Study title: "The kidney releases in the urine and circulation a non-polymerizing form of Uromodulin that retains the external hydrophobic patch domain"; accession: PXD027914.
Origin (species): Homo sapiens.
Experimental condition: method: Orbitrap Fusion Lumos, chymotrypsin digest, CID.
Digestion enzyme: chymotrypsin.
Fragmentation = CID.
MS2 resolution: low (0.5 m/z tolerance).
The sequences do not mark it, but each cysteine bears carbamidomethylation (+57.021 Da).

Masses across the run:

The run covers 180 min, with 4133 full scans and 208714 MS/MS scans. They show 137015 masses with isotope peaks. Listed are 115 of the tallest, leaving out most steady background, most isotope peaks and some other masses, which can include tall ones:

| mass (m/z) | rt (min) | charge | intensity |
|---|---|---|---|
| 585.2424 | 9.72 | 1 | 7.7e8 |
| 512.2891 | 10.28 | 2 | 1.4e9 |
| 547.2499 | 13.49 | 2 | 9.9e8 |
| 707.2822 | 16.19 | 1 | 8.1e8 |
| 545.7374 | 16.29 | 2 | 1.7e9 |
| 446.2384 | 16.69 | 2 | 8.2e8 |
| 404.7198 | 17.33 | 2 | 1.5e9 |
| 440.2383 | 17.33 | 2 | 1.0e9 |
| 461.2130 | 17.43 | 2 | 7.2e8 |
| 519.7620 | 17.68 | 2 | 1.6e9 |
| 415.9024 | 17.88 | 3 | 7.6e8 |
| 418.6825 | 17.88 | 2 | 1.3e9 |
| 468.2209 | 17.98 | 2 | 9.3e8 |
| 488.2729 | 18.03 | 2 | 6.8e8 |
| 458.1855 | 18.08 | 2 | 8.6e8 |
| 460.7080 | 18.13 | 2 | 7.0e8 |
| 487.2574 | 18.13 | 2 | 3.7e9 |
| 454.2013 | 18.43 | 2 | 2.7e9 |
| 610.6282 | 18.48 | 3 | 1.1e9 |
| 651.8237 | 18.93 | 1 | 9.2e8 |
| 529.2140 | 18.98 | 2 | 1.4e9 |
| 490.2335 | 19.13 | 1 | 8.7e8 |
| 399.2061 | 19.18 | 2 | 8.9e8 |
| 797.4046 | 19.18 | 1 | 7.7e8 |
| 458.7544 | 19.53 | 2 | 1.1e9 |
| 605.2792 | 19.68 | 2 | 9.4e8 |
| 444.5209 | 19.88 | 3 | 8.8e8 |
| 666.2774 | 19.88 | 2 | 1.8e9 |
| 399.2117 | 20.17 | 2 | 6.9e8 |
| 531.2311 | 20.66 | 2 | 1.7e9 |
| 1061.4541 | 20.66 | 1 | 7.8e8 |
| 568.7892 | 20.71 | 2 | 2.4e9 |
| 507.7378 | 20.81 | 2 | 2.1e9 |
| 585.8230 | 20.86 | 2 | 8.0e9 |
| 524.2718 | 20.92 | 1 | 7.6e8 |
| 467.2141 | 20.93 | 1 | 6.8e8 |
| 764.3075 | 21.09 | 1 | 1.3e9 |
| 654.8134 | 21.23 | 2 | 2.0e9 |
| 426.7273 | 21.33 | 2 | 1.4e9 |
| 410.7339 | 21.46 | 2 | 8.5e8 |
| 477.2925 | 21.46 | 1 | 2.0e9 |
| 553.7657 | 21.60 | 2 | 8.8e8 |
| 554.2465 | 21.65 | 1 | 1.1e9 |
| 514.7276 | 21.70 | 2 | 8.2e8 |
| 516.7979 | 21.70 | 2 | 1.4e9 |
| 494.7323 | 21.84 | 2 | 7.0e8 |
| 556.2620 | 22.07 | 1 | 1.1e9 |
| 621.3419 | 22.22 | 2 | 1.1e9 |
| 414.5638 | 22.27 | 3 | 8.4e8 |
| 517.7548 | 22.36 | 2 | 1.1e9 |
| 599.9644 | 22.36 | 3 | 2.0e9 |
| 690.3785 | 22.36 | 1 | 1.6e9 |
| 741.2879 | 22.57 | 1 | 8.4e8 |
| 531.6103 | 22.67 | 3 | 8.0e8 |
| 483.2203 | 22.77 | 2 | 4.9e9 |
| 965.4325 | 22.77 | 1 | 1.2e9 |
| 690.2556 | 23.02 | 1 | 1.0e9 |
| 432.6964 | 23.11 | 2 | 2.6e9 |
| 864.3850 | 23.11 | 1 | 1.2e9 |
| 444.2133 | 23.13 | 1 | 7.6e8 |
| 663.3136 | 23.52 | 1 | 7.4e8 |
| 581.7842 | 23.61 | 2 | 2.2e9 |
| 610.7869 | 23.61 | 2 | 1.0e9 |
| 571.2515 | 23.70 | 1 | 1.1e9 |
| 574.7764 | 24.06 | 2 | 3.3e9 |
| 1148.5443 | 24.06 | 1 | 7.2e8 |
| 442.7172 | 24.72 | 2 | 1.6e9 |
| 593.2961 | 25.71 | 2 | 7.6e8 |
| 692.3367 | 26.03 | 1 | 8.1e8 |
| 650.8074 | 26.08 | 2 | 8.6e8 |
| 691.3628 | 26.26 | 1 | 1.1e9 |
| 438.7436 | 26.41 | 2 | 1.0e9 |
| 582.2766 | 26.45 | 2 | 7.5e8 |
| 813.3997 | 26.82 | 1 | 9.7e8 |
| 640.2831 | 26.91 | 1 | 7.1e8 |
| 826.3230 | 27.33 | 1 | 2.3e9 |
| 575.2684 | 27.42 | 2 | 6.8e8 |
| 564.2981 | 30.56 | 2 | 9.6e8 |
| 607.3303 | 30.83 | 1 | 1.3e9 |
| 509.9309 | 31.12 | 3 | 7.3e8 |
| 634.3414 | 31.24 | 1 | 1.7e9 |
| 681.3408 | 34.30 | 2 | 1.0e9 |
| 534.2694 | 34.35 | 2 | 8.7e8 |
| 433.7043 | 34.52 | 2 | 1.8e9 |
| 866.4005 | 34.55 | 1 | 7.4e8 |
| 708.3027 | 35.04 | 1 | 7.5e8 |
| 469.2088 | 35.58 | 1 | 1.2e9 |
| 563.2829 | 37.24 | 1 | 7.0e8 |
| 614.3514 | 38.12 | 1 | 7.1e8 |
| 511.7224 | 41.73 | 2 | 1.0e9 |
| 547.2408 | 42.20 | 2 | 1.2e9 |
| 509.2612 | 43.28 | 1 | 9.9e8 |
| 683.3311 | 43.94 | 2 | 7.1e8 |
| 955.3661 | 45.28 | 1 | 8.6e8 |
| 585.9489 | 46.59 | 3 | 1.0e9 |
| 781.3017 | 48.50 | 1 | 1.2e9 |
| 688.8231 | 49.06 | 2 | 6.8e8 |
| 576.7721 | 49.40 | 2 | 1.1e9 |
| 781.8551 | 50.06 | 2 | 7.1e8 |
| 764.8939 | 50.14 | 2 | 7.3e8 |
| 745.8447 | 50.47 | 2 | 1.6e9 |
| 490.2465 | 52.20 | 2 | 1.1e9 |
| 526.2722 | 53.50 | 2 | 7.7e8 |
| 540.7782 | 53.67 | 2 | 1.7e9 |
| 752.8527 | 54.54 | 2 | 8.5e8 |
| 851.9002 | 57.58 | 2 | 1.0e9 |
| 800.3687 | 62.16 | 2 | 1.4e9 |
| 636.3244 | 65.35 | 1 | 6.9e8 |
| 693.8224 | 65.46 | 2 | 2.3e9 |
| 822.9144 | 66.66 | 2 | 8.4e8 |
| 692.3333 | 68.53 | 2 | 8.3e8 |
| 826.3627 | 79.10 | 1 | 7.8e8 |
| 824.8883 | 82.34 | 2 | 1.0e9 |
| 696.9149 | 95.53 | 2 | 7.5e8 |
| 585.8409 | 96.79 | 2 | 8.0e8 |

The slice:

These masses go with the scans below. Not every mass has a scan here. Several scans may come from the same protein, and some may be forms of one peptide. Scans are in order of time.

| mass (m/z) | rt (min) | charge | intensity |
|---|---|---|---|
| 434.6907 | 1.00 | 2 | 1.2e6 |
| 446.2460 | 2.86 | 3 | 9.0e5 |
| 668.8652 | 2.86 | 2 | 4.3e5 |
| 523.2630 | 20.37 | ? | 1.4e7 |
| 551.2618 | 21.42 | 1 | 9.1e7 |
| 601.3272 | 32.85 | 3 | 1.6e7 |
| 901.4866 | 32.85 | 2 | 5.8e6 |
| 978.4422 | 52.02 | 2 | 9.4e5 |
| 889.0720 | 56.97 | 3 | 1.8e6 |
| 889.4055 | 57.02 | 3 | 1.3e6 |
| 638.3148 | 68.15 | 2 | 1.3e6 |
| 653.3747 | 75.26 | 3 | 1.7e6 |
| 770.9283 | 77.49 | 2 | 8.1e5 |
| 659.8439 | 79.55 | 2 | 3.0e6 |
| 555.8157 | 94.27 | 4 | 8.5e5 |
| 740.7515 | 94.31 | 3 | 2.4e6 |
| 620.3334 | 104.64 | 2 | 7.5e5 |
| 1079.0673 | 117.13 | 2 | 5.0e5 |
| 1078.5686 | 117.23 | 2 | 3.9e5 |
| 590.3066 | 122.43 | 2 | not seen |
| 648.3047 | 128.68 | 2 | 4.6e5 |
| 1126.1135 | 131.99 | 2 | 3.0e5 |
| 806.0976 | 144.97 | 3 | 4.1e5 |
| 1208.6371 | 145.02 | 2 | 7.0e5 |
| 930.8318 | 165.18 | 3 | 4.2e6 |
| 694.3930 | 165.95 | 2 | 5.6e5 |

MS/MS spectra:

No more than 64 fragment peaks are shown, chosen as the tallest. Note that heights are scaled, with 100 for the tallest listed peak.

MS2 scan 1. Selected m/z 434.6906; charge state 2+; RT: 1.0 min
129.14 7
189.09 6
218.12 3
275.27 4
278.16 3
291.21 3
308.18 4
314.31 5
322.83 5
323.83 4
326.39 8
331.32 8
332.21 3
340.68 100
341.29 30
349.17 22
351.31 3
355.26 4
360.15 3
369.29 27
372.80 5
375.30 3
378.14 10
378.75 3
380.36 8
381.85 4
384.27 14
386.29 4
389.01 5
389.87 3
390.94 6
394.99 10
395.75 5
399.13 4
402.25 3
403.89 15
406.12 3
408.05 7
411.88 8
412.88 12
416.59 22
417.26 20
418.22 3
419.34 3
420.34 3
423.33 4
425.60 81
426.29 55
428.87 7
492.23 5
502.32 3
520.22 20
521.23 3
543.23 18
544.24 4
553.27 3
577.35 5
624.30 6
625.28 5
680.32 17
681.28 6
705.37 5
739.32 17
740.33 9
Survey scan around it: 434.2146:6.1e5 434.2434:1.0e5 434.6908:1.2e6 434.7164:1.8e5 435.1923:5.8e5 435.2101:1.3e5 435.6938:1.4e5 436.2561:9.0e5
Fragment assignments: 349.17 y3 +CGL | 543.23 y5 +GH | 384.27 y7 2+ +SH | 520.22 b5 | 369.29 b7 2+ +CG | 308.18 b3-H2O | 502.32 b5-H2O | 492.23 a5 | 340.68 y6 2+ or b6 2+ | 680.32 y6 or b6 | 425.60 precursor-H2O 2+ | 521.23 b5 isotope | 544.24 y5 isotope
Best match: TSHGHCGL (confidence 0.85) / something else (confidence 0.15)

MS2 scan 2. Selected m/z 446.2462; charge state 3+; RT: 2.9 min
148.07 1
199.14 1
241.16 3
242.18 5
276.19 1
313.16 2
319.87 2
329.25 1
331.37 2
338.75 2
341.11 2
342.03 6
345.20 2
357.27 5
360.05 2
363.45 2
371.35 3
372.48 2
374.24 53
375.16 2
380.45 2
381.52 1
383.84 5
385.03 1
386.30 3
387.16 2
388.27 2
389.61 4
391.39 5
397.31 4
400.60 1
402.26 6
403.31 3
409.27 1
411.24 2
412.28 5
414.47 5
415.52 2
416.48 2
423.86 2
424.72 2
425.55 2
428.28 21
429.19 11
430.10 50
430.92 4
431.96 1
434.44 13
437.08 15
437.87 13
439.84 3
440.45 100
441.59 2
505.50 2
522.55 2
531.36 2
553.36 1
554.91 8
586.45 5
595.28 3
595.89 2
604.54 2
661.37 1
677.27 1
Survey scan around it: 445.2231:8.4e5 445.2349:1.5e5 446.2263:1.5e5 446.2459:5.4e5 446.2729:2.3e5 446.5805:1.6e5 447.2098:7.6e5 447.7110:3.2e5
Fragment assignments: 319.87 y6 2+ | 383.84 y7 2+ +K | 554.91 y10 2+ +VKD | 604.54 y11 2+ +V | 414.47 b8 2+ | 531.36 b10 2+ +PH | 428.28 a4 | 440.45 precursor-H2O 3+
Best match: EVVKDKAGPHKE (confidence 0.99)

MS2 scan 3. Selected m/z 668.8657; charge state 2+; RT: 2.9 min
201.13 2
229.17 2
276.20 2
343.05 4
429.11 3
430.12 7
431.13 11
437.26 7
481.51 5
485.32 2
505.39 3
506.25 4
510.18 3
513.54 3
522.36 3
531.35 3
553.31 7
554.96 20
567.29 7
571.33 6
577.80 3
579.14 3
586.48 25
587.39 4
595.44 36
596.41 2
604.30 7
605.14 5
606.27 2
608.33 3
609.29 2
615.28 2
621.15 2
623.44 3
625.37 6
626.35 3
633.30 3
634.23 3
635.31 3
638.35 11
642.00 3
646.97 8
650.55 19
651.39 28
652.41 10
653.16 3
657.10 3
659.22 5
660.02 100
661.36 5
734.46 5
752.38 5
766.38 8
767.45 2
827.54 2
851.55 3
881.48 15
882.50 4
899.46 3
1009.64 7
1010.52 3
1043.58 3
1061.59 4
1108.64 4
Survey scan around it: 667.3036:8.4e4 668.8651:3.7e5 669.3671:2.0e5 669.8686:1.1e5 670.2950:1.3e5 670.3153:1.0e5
Fragment assignments: 276.20 y2 +KE | 567.29 y5 +GPH | 638.35 y6 +A | 766.38 y7 +K | 881.48 y8 +D | 1009.64 y9 +K | 1108.64 y10 +V | 554.96 y10 2+ | 229.17 b2 +EV | 571.33 b5 +VKD | 827.54 b8 +KAG | 1061.59 b10 +PH | 553.31 b5-H2O | 752.38 b7-H2O | 1043.58 b10-H2O | 586.48 b11-H2O 2+ | 201.13 a2 | 595.44 b11 2+ or y11-H2O 2+ | 660.02 precursor-H2O 2+ | 767.45 y7 isotope | 882.50 y8 isotope | 1010.52 y9 isotope
Best match: EVVKDKAGPHKE (confidence 0.99)

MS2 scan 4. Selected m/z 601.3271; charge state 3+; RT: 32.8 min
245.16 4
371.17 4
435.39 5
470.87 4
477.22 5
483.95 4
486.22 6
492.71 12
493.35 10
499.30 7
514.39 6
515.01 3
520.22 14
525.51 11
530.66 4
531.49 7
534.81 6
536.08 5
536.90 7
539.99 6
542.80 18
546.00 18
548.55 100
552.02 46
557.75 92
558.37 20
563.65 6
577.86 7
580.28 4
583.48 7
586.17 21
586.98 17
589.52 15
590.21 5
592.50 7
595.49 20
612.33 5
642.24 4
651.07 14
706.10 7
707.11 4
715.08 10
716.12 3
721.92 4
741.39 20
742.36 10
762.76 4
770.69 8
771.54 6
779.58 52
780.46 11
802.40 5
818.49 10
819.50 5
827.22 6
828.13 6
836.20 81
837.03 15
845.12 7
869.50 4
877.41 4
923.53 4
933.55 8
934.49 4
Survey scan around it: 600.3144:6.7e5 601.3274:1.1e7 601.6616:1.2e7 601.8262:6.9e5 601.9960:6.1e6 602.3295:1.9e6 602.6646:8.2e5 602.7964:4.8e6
Fragment assignments: 245.16 y2 +IL | 818.49 y7 | 933.55 y8 +N[+0.9840] | 531.49 y9 2+ +K | 525.51 y13 3+ | 845.12 y14 2+ +D | 499.30 b4 | 741.39 b6 +LE | 869.50 b7 +K | 492.71 b8 2+ +N[+0.9840] | 651.07 b11 2+ +STK | 715.08 b12 2+ +Q | 779.58 b13 2+ +E | 520.22 b13 3+ | 836.20 b14 2+ +I | 557.75 b14 3+ | 770.69 b13-H2O 2+ | 742.36 b6 isotope | 819.50 y7 isotope | 934.49 y8 isotope
Best match: LDRNLEKN[+0.9840]STKQEIL (confidence 0.95)

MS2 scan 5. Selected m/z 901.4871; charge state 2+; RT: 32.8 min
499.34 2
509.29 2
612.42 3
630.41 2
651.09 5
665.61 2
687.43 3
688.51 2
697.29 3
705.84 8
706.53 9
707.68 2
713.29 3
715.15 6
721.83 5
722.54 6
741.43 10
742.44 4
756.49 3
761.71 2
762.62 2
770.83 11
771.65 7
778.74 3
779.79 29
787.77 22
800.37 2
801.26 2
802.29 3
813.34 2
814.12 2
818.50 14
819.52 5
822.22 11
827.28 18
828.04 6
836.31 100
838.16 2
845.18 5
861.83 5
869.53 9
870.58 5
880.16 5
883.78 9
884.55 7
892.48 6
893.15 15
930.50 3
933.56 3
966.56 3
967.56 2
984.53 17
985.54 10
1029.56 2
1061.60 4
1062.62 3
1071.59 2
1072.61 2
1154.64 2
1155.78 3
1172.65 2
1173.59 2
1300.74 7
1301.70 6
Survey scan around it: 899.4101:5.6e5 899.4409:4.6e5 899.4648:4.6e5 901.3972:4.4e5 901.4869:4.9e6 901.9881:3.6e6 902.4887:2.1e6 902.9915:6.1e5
Same neutral mass as scan 4, at another charge and at about the same time. Recurring here: scan 4's b4, b6, b7, y7 and y8.
Fragment assignments: 630.41 y5 | 818.50 y7 +ST | 933.56 y8 +N[+0.9840] | 1061.60 y9 +K | 787.77 y13 2+ | 499.34 b4 | 741.43 b6 +LE | 869.53 b7 +K | 984.53 b8 +N[+0.9840] | 1071.59 b9 +S | 1300.74 b11 +TK | 966.56 b8-H2O | 1154.64 b10-H2O | 836.31 b14 2+ or y14-H2O 2+ | 742.44 b6 isotope | 819.52 y7 isotope | 870.58 b7 isotope | 985.54 b8 isotope | 1062.62 y9 isotope | 1301.70 b11 isotope
Best match: LDRNLEKN[+0.9840]STKQEIL (confidence 0.99)

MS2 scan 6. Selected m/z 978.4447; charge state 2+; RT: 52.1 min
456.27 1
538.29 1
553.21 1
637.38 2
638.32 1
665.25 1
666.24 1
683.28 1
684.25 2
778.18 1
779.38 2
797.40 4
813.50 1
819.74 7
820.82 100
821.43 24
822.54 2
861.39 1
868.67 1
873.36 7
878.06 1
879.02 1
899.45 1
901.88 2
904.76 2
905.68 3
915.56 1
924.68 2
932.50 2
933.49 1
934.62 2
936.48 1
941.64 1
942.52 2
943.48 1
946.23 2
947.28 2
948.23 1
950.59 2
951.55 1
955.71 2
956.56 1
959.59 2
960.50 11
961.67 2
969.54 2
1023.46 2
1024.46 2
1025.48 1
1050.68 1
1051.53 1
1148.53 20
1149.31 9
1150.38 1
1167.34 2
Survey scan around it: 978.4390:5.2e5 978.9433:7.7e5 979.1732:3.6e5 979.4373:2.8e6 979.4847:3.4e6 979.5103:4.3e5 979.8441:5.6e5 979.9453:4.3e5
Fragment assignments: none made
Best match: none found

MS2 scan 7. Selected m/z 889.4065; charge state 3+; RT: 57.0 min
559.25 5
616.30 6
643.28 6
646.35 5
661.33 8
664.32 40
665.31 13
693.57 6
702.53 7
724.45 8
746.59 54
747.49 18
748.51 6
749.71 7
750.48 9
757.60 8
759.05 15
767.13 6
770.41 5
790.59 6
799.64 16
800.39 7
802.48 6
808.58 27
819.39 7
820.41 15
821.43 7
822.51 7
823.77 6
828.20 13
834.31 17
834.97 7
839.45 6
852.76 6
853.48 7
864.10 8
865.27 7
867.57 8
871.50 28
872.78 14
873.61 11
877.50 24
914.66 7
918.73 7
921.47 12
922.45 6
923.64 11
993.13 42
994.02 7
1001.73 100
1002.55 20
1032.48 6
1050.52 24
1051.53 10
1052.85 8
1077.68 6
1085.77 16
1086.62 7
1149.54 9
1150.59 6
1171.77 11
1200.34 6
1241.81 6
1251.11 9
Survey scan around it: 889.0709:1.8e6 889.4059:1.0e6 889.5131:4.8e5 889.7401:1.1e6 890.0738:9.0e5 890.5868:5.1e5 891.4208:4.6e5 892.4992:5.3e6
Fragment assignments: 664.32 y7 | 820.41 y8 +R | 921.47 y9 +T | 1050.52 y10 +E | 1149.54 y11 +V | 746.59 y14 2+ +TEL | 759.05 b13 2+ | 808.58 b14 2+ +V | 872.78 b15 2+ +E | 923.64 b16 2+ +T | 1001.73 b17 2+ +R | 1085.77 b19 2+ +PA | 1171.77 b21 2+ +GD | 834.31 b23 3+ +GT | 646.35 y7-H2O | 802.48 y8-H2O | 1032.48 y10-H2O | 665.31 y7 isotope | 821.43 y8 isotope | 922.45 y9 isotope | 1051.53 y10 isotope | 1150.59 y11 isotope
Best match: QRDGEDQTQDTELVETRPAGDGTF at M+1 (confidence 0.90)

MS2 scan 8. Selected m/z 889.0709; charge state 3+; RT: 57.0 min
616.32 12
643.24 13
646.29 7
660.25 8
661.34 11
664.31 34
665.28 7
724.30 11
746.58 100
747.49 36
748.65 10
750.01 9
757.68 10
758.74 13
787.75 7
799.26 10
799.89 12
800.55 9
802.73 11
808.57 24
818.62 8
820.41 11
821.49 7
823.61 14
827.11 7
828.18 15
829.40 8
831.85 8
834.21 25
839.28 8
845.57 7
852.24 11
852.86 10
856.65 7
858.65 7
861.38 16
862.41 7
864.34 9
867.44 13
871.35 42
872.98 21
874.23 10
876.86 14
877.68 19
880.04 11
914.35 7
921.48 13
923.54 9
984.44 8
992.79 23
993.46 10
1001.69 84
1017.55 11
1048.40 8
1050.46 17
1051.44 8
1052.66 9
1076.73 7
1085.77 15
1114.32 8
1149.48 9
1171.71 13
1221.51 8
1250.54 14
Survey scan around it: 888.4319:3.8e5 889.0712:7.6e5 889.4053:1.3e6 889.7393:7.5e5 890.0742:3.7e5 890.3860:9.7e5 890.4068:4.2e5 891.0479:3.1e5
Fragment assignments: 664.31 y7 | 820.41 y8 +R | 921.48 y9 +T | 1050.46 y10 +E | 1149.48 y11 +V | 746.58 y14 2+ +TEL | 808.57 b14 2+ | 872.98 b15 2+ +E | 923.54 b16 2+ +T | 1001.69 b17 2+ +R | 1085.77 b19 2+ +PA | 1114.32 b20 2+ +G | 1171.71 b21 2+ +D | 1250.54 b23 2+ +GT | 646.29 y7-H2O | 665.28 y7 isotope | 821.49 y8 isotope | 1051.44 y10 isotope
Best match: QRDGEDQTQDTELVETRPAGDGTF (confidence 0.90)

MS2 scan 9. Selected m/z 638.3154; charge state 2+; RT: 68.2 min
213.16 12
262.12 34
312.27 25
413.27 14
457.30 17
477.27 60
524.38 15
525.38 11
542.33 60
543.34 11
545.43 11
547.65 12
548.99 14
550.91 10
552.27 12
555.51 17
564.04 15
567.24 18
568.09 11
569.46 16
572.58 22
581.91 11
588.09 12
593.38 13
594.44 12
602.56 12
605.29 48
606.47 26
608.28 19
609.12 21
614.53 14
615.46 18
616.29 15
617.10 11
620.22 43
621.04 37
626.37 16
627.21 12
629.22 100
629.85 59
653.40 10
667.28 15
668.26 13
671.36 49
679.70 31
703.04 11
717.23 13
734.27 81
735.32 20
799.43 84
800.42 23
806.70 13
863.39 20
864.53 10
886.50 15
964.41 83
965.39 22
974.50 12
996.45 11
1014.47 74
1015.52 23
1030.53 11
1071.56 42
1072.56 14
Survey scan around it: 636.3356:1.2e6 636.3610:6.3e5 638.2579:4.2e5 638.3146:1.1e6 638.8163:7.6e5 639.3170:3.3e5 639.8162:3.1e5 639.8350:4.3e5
Fragment assignments: 262.12 y2 +GW | 477.27 y4 +SQ | 605.29 y5 +Q | 734.27 y6 +E | 863.39 y7 +E | 964.41 y8 +T | 213.16 b2 +VL | 312.27 b3 +V | 413.27 b4 +T | 542.33 b5 +E | 671.36 b6 +E | 799.43 b7 +Q | 886.50 b8 +S | 1014.47 b9 +Q | 1071.56 b10 +G | 524.38 b5-H2O | 653.40 b6-H2O | 996.45 b9-H2O | 629.22 precursor-H2O 2+ | 543.34 b5 isotope | 735.32 y6 isotope | 800.42 b7 isotope | 864.53 y7 isotope | 965.39 y8 isotope | 1015.52 b9 isotope | 1072.56 b10 isotope
Best match: VLVTEEQSQGW (confidence 0.99)

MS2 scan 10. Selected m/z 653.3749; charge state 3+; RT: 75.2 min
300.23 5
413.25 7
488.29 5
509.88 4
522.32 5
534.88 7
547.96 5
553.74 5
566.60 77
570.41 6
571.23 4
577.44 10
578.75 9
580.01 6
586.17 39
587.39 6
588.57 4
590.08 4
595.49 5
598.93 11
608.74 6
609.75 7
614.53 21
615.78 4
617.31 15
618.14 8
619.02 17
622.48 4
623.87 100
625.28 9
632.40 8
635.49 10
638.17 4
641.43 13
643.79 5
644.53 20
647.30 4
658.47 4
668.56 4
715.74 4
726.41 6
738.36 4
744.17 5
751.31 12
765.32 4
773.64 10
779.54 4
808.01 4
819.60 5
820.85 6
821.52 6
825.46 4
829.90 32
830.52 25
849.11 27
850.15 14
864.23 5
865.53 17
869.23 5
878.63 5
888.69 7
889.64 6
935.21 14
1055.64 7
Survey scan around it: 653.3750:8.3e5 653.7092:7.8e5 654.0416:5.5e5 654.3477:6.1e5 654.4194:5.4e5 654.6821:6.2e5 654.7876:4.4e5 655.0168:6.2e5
Fragment assignments: 300.23 y3 +PLA | 625.28 y6 +PDL | 617.31 y11 2+ | 865.53 y15 2+ | 577.44 y15 3+ | 726.41 b6 | 825.46 b7 +V | 534.88 b9 2+ +KD | 598.93 b10 2+ +K | 773.64 b13 2+ +HPD | 829.90 b14 2+ +L | 878.63 b15 2+ +P | 586.17 b15 3+ | 935.21 b16 2+ +L | 623.87 b16 3+
Best match: LDIVREVKDKHPDLPLA (confidence 0.99)

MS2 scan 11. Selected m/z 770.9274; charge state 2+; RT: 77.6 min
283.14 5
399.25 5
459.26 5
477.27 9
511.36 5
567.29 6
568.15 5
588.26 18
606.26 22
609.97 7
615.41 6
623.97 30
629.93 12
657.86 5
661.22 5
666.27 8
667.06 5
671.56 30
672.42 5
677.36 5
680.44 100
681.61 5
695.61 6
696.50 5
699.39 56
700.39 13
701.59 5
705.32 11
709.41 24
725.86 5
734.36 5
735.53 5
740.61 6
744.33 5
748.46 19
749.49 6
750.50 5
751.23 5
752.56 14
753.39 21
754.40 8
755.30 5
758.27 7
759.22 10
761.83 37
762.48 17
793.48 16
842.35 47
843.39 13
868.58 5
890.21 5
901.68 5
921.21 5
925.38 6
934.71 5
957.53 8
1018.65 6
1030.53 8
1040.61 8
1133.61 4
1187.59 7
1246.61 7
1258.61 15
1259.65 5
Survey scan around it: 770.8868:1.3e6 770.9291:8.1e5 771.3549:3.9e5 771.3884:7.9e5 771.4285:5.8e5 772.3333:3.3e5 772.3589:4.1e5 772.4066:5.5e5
Fragment assignments: 748.46 y6 | 1030.53 y9 +GPQ | 511.36 b4 | 793.48 b7 +GPQ | 1018.65 b9 +PQ | 1133.61 b10 +D | 1246.61 b11 +I | 623.97 b11 2+ | 680.44 b12 2+ +I | 761.83 precursor-H2O 2+ | 749.49 y6 isotope
Best match: LRQLGPQPQDIIY (confidence 0.99)

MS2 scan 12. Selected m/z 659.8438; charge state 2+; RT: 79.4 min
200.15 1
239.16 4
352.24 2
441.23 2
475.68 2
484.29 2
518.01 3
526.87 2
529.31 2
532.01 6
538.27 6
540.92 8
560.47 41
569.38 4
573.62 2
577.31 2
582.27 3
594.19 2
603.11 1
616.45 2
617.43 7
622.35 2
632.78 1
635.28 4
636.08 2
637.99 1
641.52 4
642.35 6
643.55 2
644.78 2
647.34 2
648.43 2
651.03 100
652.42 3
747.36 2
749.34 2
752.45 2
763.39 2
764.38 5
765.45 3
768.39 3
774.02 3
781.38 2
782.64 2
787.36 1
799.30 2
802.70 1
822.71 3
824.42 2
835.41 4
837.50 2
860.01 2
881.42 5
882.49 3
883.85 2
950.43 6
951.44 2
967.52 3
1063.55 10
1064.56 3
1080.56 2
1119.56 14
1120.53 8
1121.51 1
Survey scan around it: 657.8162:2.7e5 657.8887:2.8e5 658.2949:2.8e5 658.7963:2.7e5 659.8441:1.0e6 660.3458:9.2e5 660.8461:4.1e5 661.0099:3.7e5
Fragment assignments: 239.16 y2 +GY | 352.24 y3 +I | 538.27 y4 +W | 1119.56 y10 | 560.47 y10 2+ | 652.42 b7 | 781.38 b8 +E | 967.52 b9 +W | 635.28 b7-NH3 | 764.38 b8-NH3 | 950.43 b9-NH3 | 1063.55 b10-NH3 | 651.03 precursor-H2O 2+ | 636.08 b7-NH3 isotope | 765.45 b8-NH3 isotope | 951.44 b9-NH3 isotope | 1064.56 b10-NH3 isotope
Best match: QAPGKGLEWIGY (confidence 0.99)

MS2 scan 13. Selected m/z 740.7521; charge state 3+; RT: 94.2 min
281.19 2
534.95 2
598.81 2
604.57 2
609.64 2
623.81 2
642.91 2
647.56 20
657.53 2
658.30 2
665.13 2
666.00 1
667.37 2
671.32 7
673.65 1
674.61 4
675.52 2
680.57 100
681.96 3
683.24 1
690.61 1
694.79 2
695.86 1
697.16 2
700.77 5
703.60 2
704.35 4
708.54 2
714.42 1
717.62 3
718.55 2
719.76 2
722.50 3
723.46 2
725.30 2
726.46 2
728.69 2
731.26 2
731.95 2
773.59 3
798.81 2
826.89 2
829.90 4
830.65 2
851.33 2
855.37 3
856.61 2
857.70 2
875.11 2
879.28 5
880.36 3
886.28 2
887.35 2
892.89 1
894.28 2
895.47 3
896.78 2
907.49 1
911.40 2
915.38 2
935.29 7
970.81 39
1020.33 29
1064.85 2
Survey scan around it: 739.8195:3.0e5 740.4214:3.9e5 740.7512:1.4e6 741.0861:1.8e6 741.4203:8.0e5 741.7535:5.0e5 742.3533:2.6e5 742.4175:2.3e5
Against scan 10, the neutral mass is about 262.13 Da heavier. Recurring here: that scan's b6, b9 2+, b13 2+ and b14 2+.
Fragment assignments: 726.46 b6 | 534.95 b9 2+ +VKD | 773.59 b13 2+ | 829.90 b14 2+ +L | 970.81 b17 2+ +PLA | 647.56 b17 3+ | 1020.33 b18 2+ +V | 680.57 b18 3+
Best match: LDIVREVKDKHPDLPLAVY (confidence 0.99)

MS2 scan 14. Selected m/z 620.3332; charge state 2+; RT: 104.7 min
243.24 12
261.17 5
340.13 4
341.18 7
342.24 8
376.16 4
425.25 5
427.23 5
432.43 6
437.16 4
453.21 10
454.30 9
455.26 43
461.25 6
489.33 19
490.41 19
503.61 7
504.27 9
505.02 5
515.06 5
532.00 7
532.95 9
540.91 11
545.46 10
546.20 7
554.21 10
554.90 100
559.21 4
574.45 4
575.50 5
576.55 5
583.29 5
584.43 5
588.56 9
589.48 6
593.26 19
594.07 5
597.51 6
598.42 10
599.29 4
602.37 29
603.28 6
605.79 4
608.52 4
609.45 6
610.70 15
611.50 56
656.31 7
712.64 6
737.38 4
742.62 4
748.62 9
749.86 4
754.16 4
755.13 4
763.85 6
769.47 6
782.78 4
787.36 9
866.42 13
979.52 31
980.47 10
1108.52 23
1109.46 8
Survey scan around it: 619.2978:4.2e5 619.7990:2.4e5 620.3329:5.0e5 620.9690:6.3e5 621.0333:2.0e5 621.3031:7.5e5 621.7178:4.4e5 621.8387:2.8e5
Fragment assignments: 261.17 y2 +EL | 787.36 y6 | 340.13 b3 +[-17.0265]-QEV | 453.21 b4 +I | 609.45 b5 +R | 737.38 b6 +Q | 866.42 b7 +E | 979.52 b8 +L | 490.41 b8 2+ | 1108.52 b9 +E | 554.90 b9 2+ | 769.47 y6-H2O | 425.25 a4 | 611.50 precursor-H2O 2+ | 980.47 b8 isotope | 1109.46 b9 isotope
Best match: [-17.0265]-QEVIRQELEL (confidence 0.95)

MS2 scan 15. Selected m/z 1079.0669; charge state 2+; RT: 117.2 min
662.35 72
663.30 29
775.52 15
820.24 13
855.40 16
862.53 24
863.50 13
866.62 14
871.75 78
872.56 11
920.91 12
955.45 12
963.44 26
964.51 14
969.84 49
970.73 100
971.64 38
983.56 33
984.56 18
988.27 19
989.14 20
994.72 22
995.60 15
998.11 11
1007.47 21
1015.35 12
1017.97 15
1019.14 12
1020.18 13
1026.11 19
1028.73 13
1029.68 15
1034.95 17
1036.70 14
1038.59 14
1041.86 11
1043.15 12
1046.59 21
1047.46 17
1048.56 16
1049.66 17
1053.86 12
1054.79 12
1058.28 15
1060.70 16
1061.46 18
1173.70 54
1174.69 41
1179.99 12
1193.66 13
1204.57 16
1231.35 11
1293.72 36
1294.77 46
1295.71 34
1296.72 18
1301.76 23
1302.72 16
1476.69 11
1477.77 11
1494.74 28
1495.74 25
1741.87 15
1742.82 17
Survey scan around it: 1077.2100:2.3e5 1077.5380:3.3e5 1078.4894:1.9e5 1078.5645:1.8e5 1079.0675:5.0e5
Fragment assignments: 662.35 y6 | 775.52 y7 +L | 862.53 y8 +S | 963.44 y9 +T | 1173.70 y11 +PI | 1301.76 y12 +Q | 1741.87 y16 | 871.75 y16 2+ | 855.40 b8 | 983.56 b9 +Q | 1193.66 b11 +PI | 1294.77 b12 +T | 1494.74 b14 +SL | 1476.69 b14-H2O | 1477.77 b14-NH3 | 955.45 a9 | 663.30 y6 isotope | 863.50 y8 isotope | 964.51 y9 isotope | 984.56 b9 isotope | 1174.69 y11 isotope | 1295.71 b12 isotope | 1302.72 y12 isotope | 1495.74 b14 isotope | 1742.82 y16 isotope
Best match: VTDVPDDIQPITSLPGVARY at M+1 (confidence 0.99)

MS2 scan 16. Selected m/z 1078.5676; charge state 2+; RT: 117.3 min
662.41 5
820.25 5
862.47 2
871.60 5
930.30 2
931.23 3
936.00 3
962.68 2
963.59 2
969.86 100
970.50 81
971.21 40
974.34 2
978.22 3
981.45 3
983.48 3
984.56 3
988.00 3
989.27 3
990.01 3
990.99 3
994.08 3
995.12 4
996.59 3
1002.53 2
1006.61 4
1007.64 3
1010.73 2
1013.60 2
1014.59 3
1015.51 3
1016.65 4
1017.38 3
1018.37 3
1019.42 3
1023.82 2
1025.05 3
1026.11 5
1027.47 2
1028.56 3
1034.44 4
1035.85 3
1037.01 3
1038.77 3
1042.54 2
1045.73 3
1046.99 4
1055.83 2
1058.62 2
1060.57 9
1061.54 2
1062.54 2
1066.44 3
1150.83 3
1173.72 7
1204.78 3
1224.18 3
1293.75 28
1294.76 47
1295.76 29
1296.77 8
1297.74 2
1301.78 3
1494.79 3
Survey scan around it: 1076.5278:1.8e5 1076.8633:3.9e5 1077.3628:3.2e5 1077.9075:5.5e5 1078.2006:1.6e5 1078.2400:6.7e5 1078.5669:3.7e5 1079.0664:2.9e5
Fragment assignments: 662.41 y6 | 862.47 y8 +SL | 963.59 y9 +T | 1173.72 y11 +PI | 1301.78 y12 +Q | 983.48 b9 | 1294.76 b12 +PIT | 1494.79 b14 +SL | 1058.62 y10-H2O | 969.86 y18-H2O 2+ | 1062.54 b10-H2O | 1295.76 b12 isotope
Best match: VTDVPDDIQPITSLPGVARY (confidence 0.50) / something else (confidence 0.50)

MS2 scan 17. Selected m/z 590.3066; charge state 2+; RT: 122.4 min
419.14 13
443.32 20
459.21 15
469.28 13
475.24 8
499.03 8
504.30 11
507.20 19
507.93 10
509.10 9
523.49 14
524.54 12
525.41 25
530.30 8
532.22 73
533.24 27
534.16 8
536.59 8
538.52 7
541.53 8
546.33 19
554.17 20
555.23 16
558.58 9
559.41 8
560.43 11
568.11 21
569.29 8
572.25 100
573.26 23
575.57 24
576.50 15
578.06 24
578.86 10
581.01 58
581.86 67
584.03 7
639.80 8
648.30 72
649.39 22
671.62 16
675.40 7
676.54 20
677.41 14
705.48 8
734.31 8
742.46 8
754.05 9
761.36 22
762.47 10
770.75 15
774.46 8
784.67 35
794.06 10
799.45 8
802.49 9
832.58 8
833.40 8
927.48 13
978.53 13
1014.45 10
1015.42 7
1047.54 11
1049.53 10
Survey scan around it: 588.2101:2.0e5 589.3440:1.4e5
Fragment assignments: 648.30 y6 | 761.36 y7 +L | 832.58 y8 +A | 419.14 b4 | 532.22 b5 +L | 799.45 b8 +GPL | 927.48 b9 +Q | 1014.45 b10 +S | 581.01 precursor-H2O 2+ | 533.24 b5 isotope | 649.39 y6 isotope | 762.47 y7 isotope
Best match: FAEALGPLQSF (confidence 0.95)

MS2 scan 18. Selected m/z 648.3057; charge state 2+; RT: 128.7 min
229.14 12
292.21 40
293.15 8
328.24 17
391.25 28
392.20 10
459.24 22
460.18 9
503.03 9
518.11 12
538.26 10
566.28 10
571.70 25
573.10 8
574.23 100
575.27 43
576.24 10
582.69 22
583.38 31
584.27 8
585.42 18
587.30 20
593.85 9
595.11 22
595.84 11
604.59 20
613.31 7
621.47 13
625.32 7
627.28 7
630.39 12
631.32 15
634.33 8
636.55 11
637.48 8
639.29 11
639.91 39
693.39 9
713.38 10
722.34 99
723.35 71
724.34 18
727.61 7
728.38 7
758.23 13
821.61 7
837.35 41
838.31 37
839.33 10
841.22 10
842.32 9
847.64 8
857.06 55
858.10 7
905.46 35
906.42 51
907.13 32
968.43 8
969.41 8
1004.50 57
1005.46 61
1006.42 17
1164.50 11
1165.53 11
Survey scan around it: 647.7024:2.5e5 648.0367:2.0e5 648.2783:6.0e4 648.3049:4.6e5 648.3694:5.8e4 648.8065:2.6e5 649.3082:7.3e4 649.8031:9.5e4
Fragment assignments: 292.21 y2 +CL | 391.25 y3 +V | 538.26 y4 +F | 625.32 y5 +S | 722.34 y6 +P | 837.35 y7 +D | 968.43 y8 +M | 229.14 b2 +VE | 328.24 b3 +V | 459.24 b4 +M | 574.23 b5 +D | 758.23 b7 +PS | 905.46 b8 +F | 1004.50 b9 +V | 1164.50 b10 +C | 639.29 precursor-H2O 2+ | 392.20 y3 isotope | 460.18 b4 isotope | 575.27 b5 isotope
Best match: VEVMDPSFVCL (confidence 0.99)

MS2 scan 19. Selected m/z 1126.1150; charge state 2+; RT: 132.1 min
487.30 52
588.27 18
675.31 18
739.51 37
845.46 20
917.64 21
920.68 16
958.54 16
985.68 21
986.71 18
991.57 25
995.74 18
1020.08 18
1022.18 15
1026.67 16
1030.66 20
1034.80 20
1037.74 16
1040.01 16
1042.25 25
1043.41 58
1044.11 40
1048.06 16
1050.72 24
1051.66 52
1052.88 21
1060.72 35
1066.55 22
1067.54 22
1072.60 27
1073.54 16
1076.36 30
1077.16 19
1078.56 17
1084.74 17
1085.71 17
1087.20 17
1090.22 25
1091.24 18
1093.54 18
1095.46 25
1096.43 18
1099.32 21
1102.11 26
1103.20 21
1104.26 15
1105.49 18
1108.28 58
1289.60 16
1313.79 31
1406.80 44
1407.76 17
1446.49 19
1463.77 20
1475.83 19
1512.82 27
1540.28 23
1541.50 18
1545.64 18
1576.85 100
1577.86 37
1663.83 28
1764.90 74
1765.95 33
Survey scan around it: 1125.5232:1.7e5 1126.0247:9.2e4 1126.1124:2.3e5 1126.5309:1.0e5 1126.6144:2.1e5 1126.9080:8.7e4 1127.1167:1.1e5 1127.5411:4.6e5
Fragment assignments: 487.30 y4 | 588.27 y5 +T | 675.31 y6 +S | 845.46 y8 +GI | 958.54 y9 +L | 1512.82 y14 | 1020.08 y18 2+ | 739.51 b6 | 1050.72 b9 +PTL | 1406.80 b12 +NEL | 1463.77 b13 +G | 1576.85 b14 +I | 1663.83 b15 +S | 1764.90 b16 +T | 1060.72 b19 2+ +PEE | 920.68 b8-NH3 | 1407.76 b12 isotope | 1577.86 b14 isotope | 1765.95 b16 isotope
Best match: VIQELRPTLNELGISTPEEL (confidence 0.99)

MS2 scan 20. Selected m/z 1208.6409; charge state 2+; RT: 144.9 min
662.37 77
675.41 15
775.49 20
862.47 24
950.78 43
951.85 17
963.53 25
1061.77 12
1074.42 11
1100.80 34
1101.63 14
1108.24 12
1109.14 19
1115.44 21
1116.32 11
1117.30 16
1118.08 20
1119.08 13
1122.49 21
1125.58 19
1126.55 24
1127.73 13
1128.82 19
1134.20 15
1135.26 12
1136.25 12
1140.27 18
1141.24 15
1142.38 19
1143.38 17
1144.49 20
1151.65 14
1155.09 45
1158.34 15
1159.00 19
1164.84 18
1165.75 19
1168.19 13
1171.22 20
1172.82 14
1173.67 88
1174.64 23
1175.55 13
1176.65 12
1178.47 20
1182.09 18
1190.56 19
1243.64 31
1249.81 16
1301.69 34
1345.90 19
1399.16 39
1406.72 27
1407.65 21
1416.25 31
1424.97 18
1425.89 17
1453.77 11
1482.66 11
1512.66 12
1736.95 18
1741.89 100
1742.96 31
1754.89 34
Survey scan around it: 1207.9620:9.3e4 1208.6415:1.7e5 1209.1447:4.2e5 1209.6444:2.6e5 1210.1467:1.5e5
Fragment assignments: 662.37 y6 | 775.49 y7 +L | 862.47 y8 +S | 963.53 y9 +T | 1173.67 y11 +PI | 1301.69 y12 +Q | 1741.89 y16 | 675.41 b6 | 1115.44 b10 | 1243.64 b11 +Q | 1453.77 b13 +PI | 1754.89 b16 +TSL | 1736.95 b16-H2O | 1116.32 b10 isotope | 1174.64 y11 isotope | 1742.96 y16 isotope
Best match: IFVTDVPDDIQPITSLPGVARY (confidence 0.90)

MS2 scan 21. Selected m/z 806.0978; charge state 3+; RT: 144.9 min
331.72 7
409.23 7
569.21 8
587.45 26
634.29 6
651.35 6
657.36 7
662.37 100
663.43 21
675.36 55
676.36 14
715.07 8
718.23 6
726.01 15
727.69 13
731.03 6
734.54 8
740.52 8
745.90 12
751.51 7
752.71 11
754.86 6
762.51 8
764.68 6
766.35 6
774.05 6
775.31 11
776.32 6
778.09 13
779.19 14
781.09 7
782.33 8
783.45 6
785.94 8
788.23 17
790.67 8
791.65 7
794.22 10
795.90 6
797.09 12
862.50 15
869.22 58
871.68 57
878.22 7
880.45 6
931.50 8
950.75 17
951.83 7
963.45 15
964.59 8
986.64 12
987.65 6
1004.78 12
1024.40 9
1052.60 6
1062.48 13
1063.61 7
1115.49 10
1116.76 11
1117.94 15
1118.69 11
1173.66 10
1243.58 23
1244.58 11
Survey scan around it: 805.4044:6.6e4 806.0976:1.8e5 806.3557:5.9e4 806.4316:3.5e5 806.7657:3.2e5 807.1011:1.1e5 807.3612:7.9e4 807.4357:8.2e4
The same neutral mass as scan 20, in a different charge state and at about the same time. The peaks in common include scan 20's b6, b10, b11, y6, y7, y8, y9 and y11.
Fragment assignments: 409.23 y3 +ARY | 662.37 y6 +PGV | 331.72 y6 2+ | 775.31 y7 +L | 862.50 y8 +S | 963.45 y9 +T | 1173.66 y11 +PI | 587.45 y11 2+ | 651.35 y12 2+ +Q | 871.68 y16 2+ | 675.36 b6 | 1115.49 b10 | 1243.58 b11 +Q | 727.69 b13 2+ +PI | 778.09 b14 2+ +T | 1004.78 b19 2+ | 1117.94 b21 2+ +AR | 657.36 b6-H2O | 869.22 b16-H2O 2+ | 663.43 y6 isotope | 676.36 b6 isotope | 776.32 y7 isotope | 964.59 y9 isotope | 1244.58 b11 isotope
Best match: IFVTDVPDDIQPITSLPGVARY (confidence 0.90)

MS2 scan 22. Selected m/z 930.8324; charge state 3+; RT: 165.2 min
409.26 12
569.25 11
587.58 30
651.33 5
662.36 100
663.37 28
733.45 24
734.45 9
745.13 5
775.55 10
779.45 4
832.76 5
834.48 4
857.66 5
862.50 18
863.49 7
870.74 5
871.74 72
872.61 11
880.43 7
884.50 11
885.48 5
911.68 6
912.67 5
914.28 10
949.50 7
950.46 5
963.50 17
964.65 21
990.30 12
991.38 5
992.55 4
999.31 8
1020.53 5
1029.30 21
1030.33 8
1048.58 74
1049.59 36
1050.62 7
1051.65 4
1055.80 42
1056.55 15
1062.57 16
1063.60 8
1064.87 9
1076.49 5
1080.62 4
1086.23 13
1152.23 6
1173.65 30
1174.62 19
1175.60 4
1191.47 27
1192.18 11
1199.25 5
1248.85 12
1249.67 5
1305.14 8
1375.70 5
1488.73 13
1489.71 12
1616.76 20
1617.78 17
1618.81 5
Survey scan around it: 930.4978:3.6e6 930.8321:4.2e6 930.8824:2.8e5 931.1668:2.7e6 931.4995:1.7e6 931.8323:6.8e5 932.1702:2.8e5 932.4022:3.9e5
Fragment assignments: 409.26 y3 +ARY | 662.36 y6 +PGV | 775.55 y7 +L | 862.50 y8 +S | 963.50 y9 +T | 1076.49 y10 +I | 1173.65 y11 +P | 587.58 y11 2+ | 651.33 y12 2+ +Q | 871.74 y16 2+ | 1029.30 y19 2+ +TDV | 1152.23 y21 2+ +FV | 733.45 b6 | 834.48 b7 +T | 949.50 b8 +D | 1048.58 b9 +V | 1375.70 b12 +PDD | 1488.73 b13 +I | 745.13 b13 2+ | 1616.76 b14 +Q | 857.66 b15 2+ +P | 914.28 b16 2+ +I | 964.65 b17 2+ +T | 1064.87 b19 2+ +SL | 1191.47 b22 2+ +PGV | 1305.14 b24 2+ +AR | 999.31 b18-H2O 2+ | 1055.80 b19-H2O 2+ | 663.37 y6 isotope | 734.45 b6 isotope | 863.49 y8 isotope | 950.46 b8 isotope | 1049.59 b9 isotope | 1174.62 y11 isotope | 1489.71 b13 isotope | 1617.78 b14 isotope
Best match: IYPIFVTDVPDDIQPITSLPGVARY at M+1 (confidence 0.99)

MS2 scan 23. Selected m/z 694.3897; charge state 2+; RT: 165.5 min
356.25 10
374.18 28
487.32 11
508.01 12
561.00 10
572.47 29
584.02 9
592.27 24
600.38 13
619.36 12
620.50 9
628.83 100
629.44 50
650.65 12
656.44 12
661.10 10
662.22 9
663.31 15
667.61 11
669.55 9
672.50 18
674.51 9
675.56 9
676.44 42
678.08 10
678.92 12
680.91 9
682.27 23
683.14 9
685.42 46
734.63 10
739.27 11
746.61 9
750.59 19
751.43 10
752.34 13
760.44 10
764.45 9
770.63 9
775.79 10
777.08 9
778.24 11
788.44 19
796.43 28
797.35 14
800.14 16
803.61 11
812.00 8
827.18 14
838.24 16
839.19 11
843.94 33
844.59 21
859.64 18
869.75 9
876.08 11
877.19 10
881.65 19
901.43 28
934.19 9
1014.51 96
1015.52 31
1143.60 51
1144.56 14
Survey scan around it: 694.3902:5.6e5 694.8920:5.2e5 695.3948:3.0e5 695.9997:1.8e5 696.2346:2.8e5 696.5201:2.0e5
Fragment assignments: 374.18 y3 +EIL | 487.32 y4 +I | 600.38 y5 +L | 796.43 y7 +PV | 592.27 b5 | 788.44 b7 +PV | 901.43 b8 +L | 1014.51 b9 +I | 1143.60 b10 +E | 685.42 precursor-H2O 2+ | 797.35 y7 isotope | 1015.52 b9 isotope | 1144.56 b10 isotope
Best match: VAEYEPVLIEIL (confidence 0.90)

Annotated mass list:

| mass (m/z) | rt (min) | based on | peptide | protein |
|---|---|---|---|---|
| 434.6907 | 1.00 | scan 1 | TSHGHCGL | ALAD |
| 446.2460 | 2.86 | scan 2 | EVVKDKAGPHKE | COX5A |
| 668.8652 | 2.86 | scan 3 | EVVKDKAGPHKE | COX5A |
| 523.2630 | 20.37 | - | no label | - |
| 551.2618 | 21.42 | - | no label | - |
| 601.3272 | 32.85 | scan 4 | LDRNLEKN[+0.9840]STKQEIL | PSAP |
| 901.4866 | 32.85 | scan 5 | LDRNLEKN[+0.9840]STKQEIL | PSAP |
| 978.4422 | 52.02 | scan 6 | no label | - |
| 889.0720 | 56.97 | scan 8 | QRDGEDQTQDTELVETRPAGDGTF | HLA-A (or a close relative) |
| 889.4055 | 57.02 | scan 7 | QRDGEDQTQDTELVETRPAGDGTF at M+1 | HLA-A (or a close relative) |
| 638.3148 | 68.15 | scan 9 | VLVTEEQSQGW | CD7 |
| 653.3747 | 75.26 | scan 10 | LDIVREVKDKHPDLPLA | ALAD |
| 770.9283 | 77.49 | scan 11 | LRQLGPQPQDIIY | CD7 |
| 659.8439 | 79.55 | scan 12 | QAPGKGLEWIGY | - |
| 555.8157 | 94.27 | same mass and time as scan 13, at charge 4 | LDIVREVKDKHPDLPLAVY | ALAD |
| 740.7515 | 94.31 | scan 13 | LDIVREVKDKHPDLPLAVY | ALAD |
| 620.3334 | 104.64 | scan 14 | [-17.0265]-QEVIRQELEL | UGP2 |
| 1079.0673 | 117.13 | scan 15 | VTDVPDDIQPITSLPGVARY at M+1 | ALAD |
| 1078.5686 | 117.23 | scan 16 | VTDVPDDIQPITSLPGVARY (only a guess) | ALAD, if the peptide is right |
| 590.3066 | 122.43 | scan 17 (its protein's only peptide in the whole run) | FAEALGPLQSF | SULT1A1 (or a close relative) (rests on one peptide) |
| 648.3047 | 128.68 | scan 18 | VEVMDPSFVCL | PSAP |
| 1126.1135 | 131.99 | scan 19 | VIQELRPTLNELGISTPEEL | COX5A |
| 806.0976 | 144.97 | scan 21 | IFVTDVPDDIQPITSLPGVARY | ALAD |
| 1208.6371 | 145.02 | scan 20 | IFVTDVPDDIQPITSLPGVARY | ALAD |
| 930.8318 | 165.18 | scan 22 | IYPIFVTDVPDDIQPITSLPGVARY at M+1 | ALAD |
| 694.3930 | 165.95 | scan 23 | VAEYEPVLIEIL | PSAP |

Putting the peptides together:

- Scans 1, 10, 13, 15, 20, 21 and 22: 6 peptides of Delta-aminolevulinic acid dehydratase (ALAD, P13716). These scans cover residues 32-56, 127-134 and 258-276 of its 330 residues. Scan 16 may belong here too.
- Scans 2, 3 and 19: 2 peptides of Cytochrome c oxidase subunit 5A, mitochondrial (COX5A, P20674). These scans cover residues 110-121 and 126-145 of its 150 residues.
- Scans 4, 5, 18 and 23: 3 peptides of Prosaposin (PSAP, P07602). These scans cover residues 419-433 and 455-477 of its 524 residues.
- Scans 9 and 11: 2 peptides of T-cell antigen CD7 (CD7, P09564). These scans cover residues 59-71 and 129-139 of its 240 residues.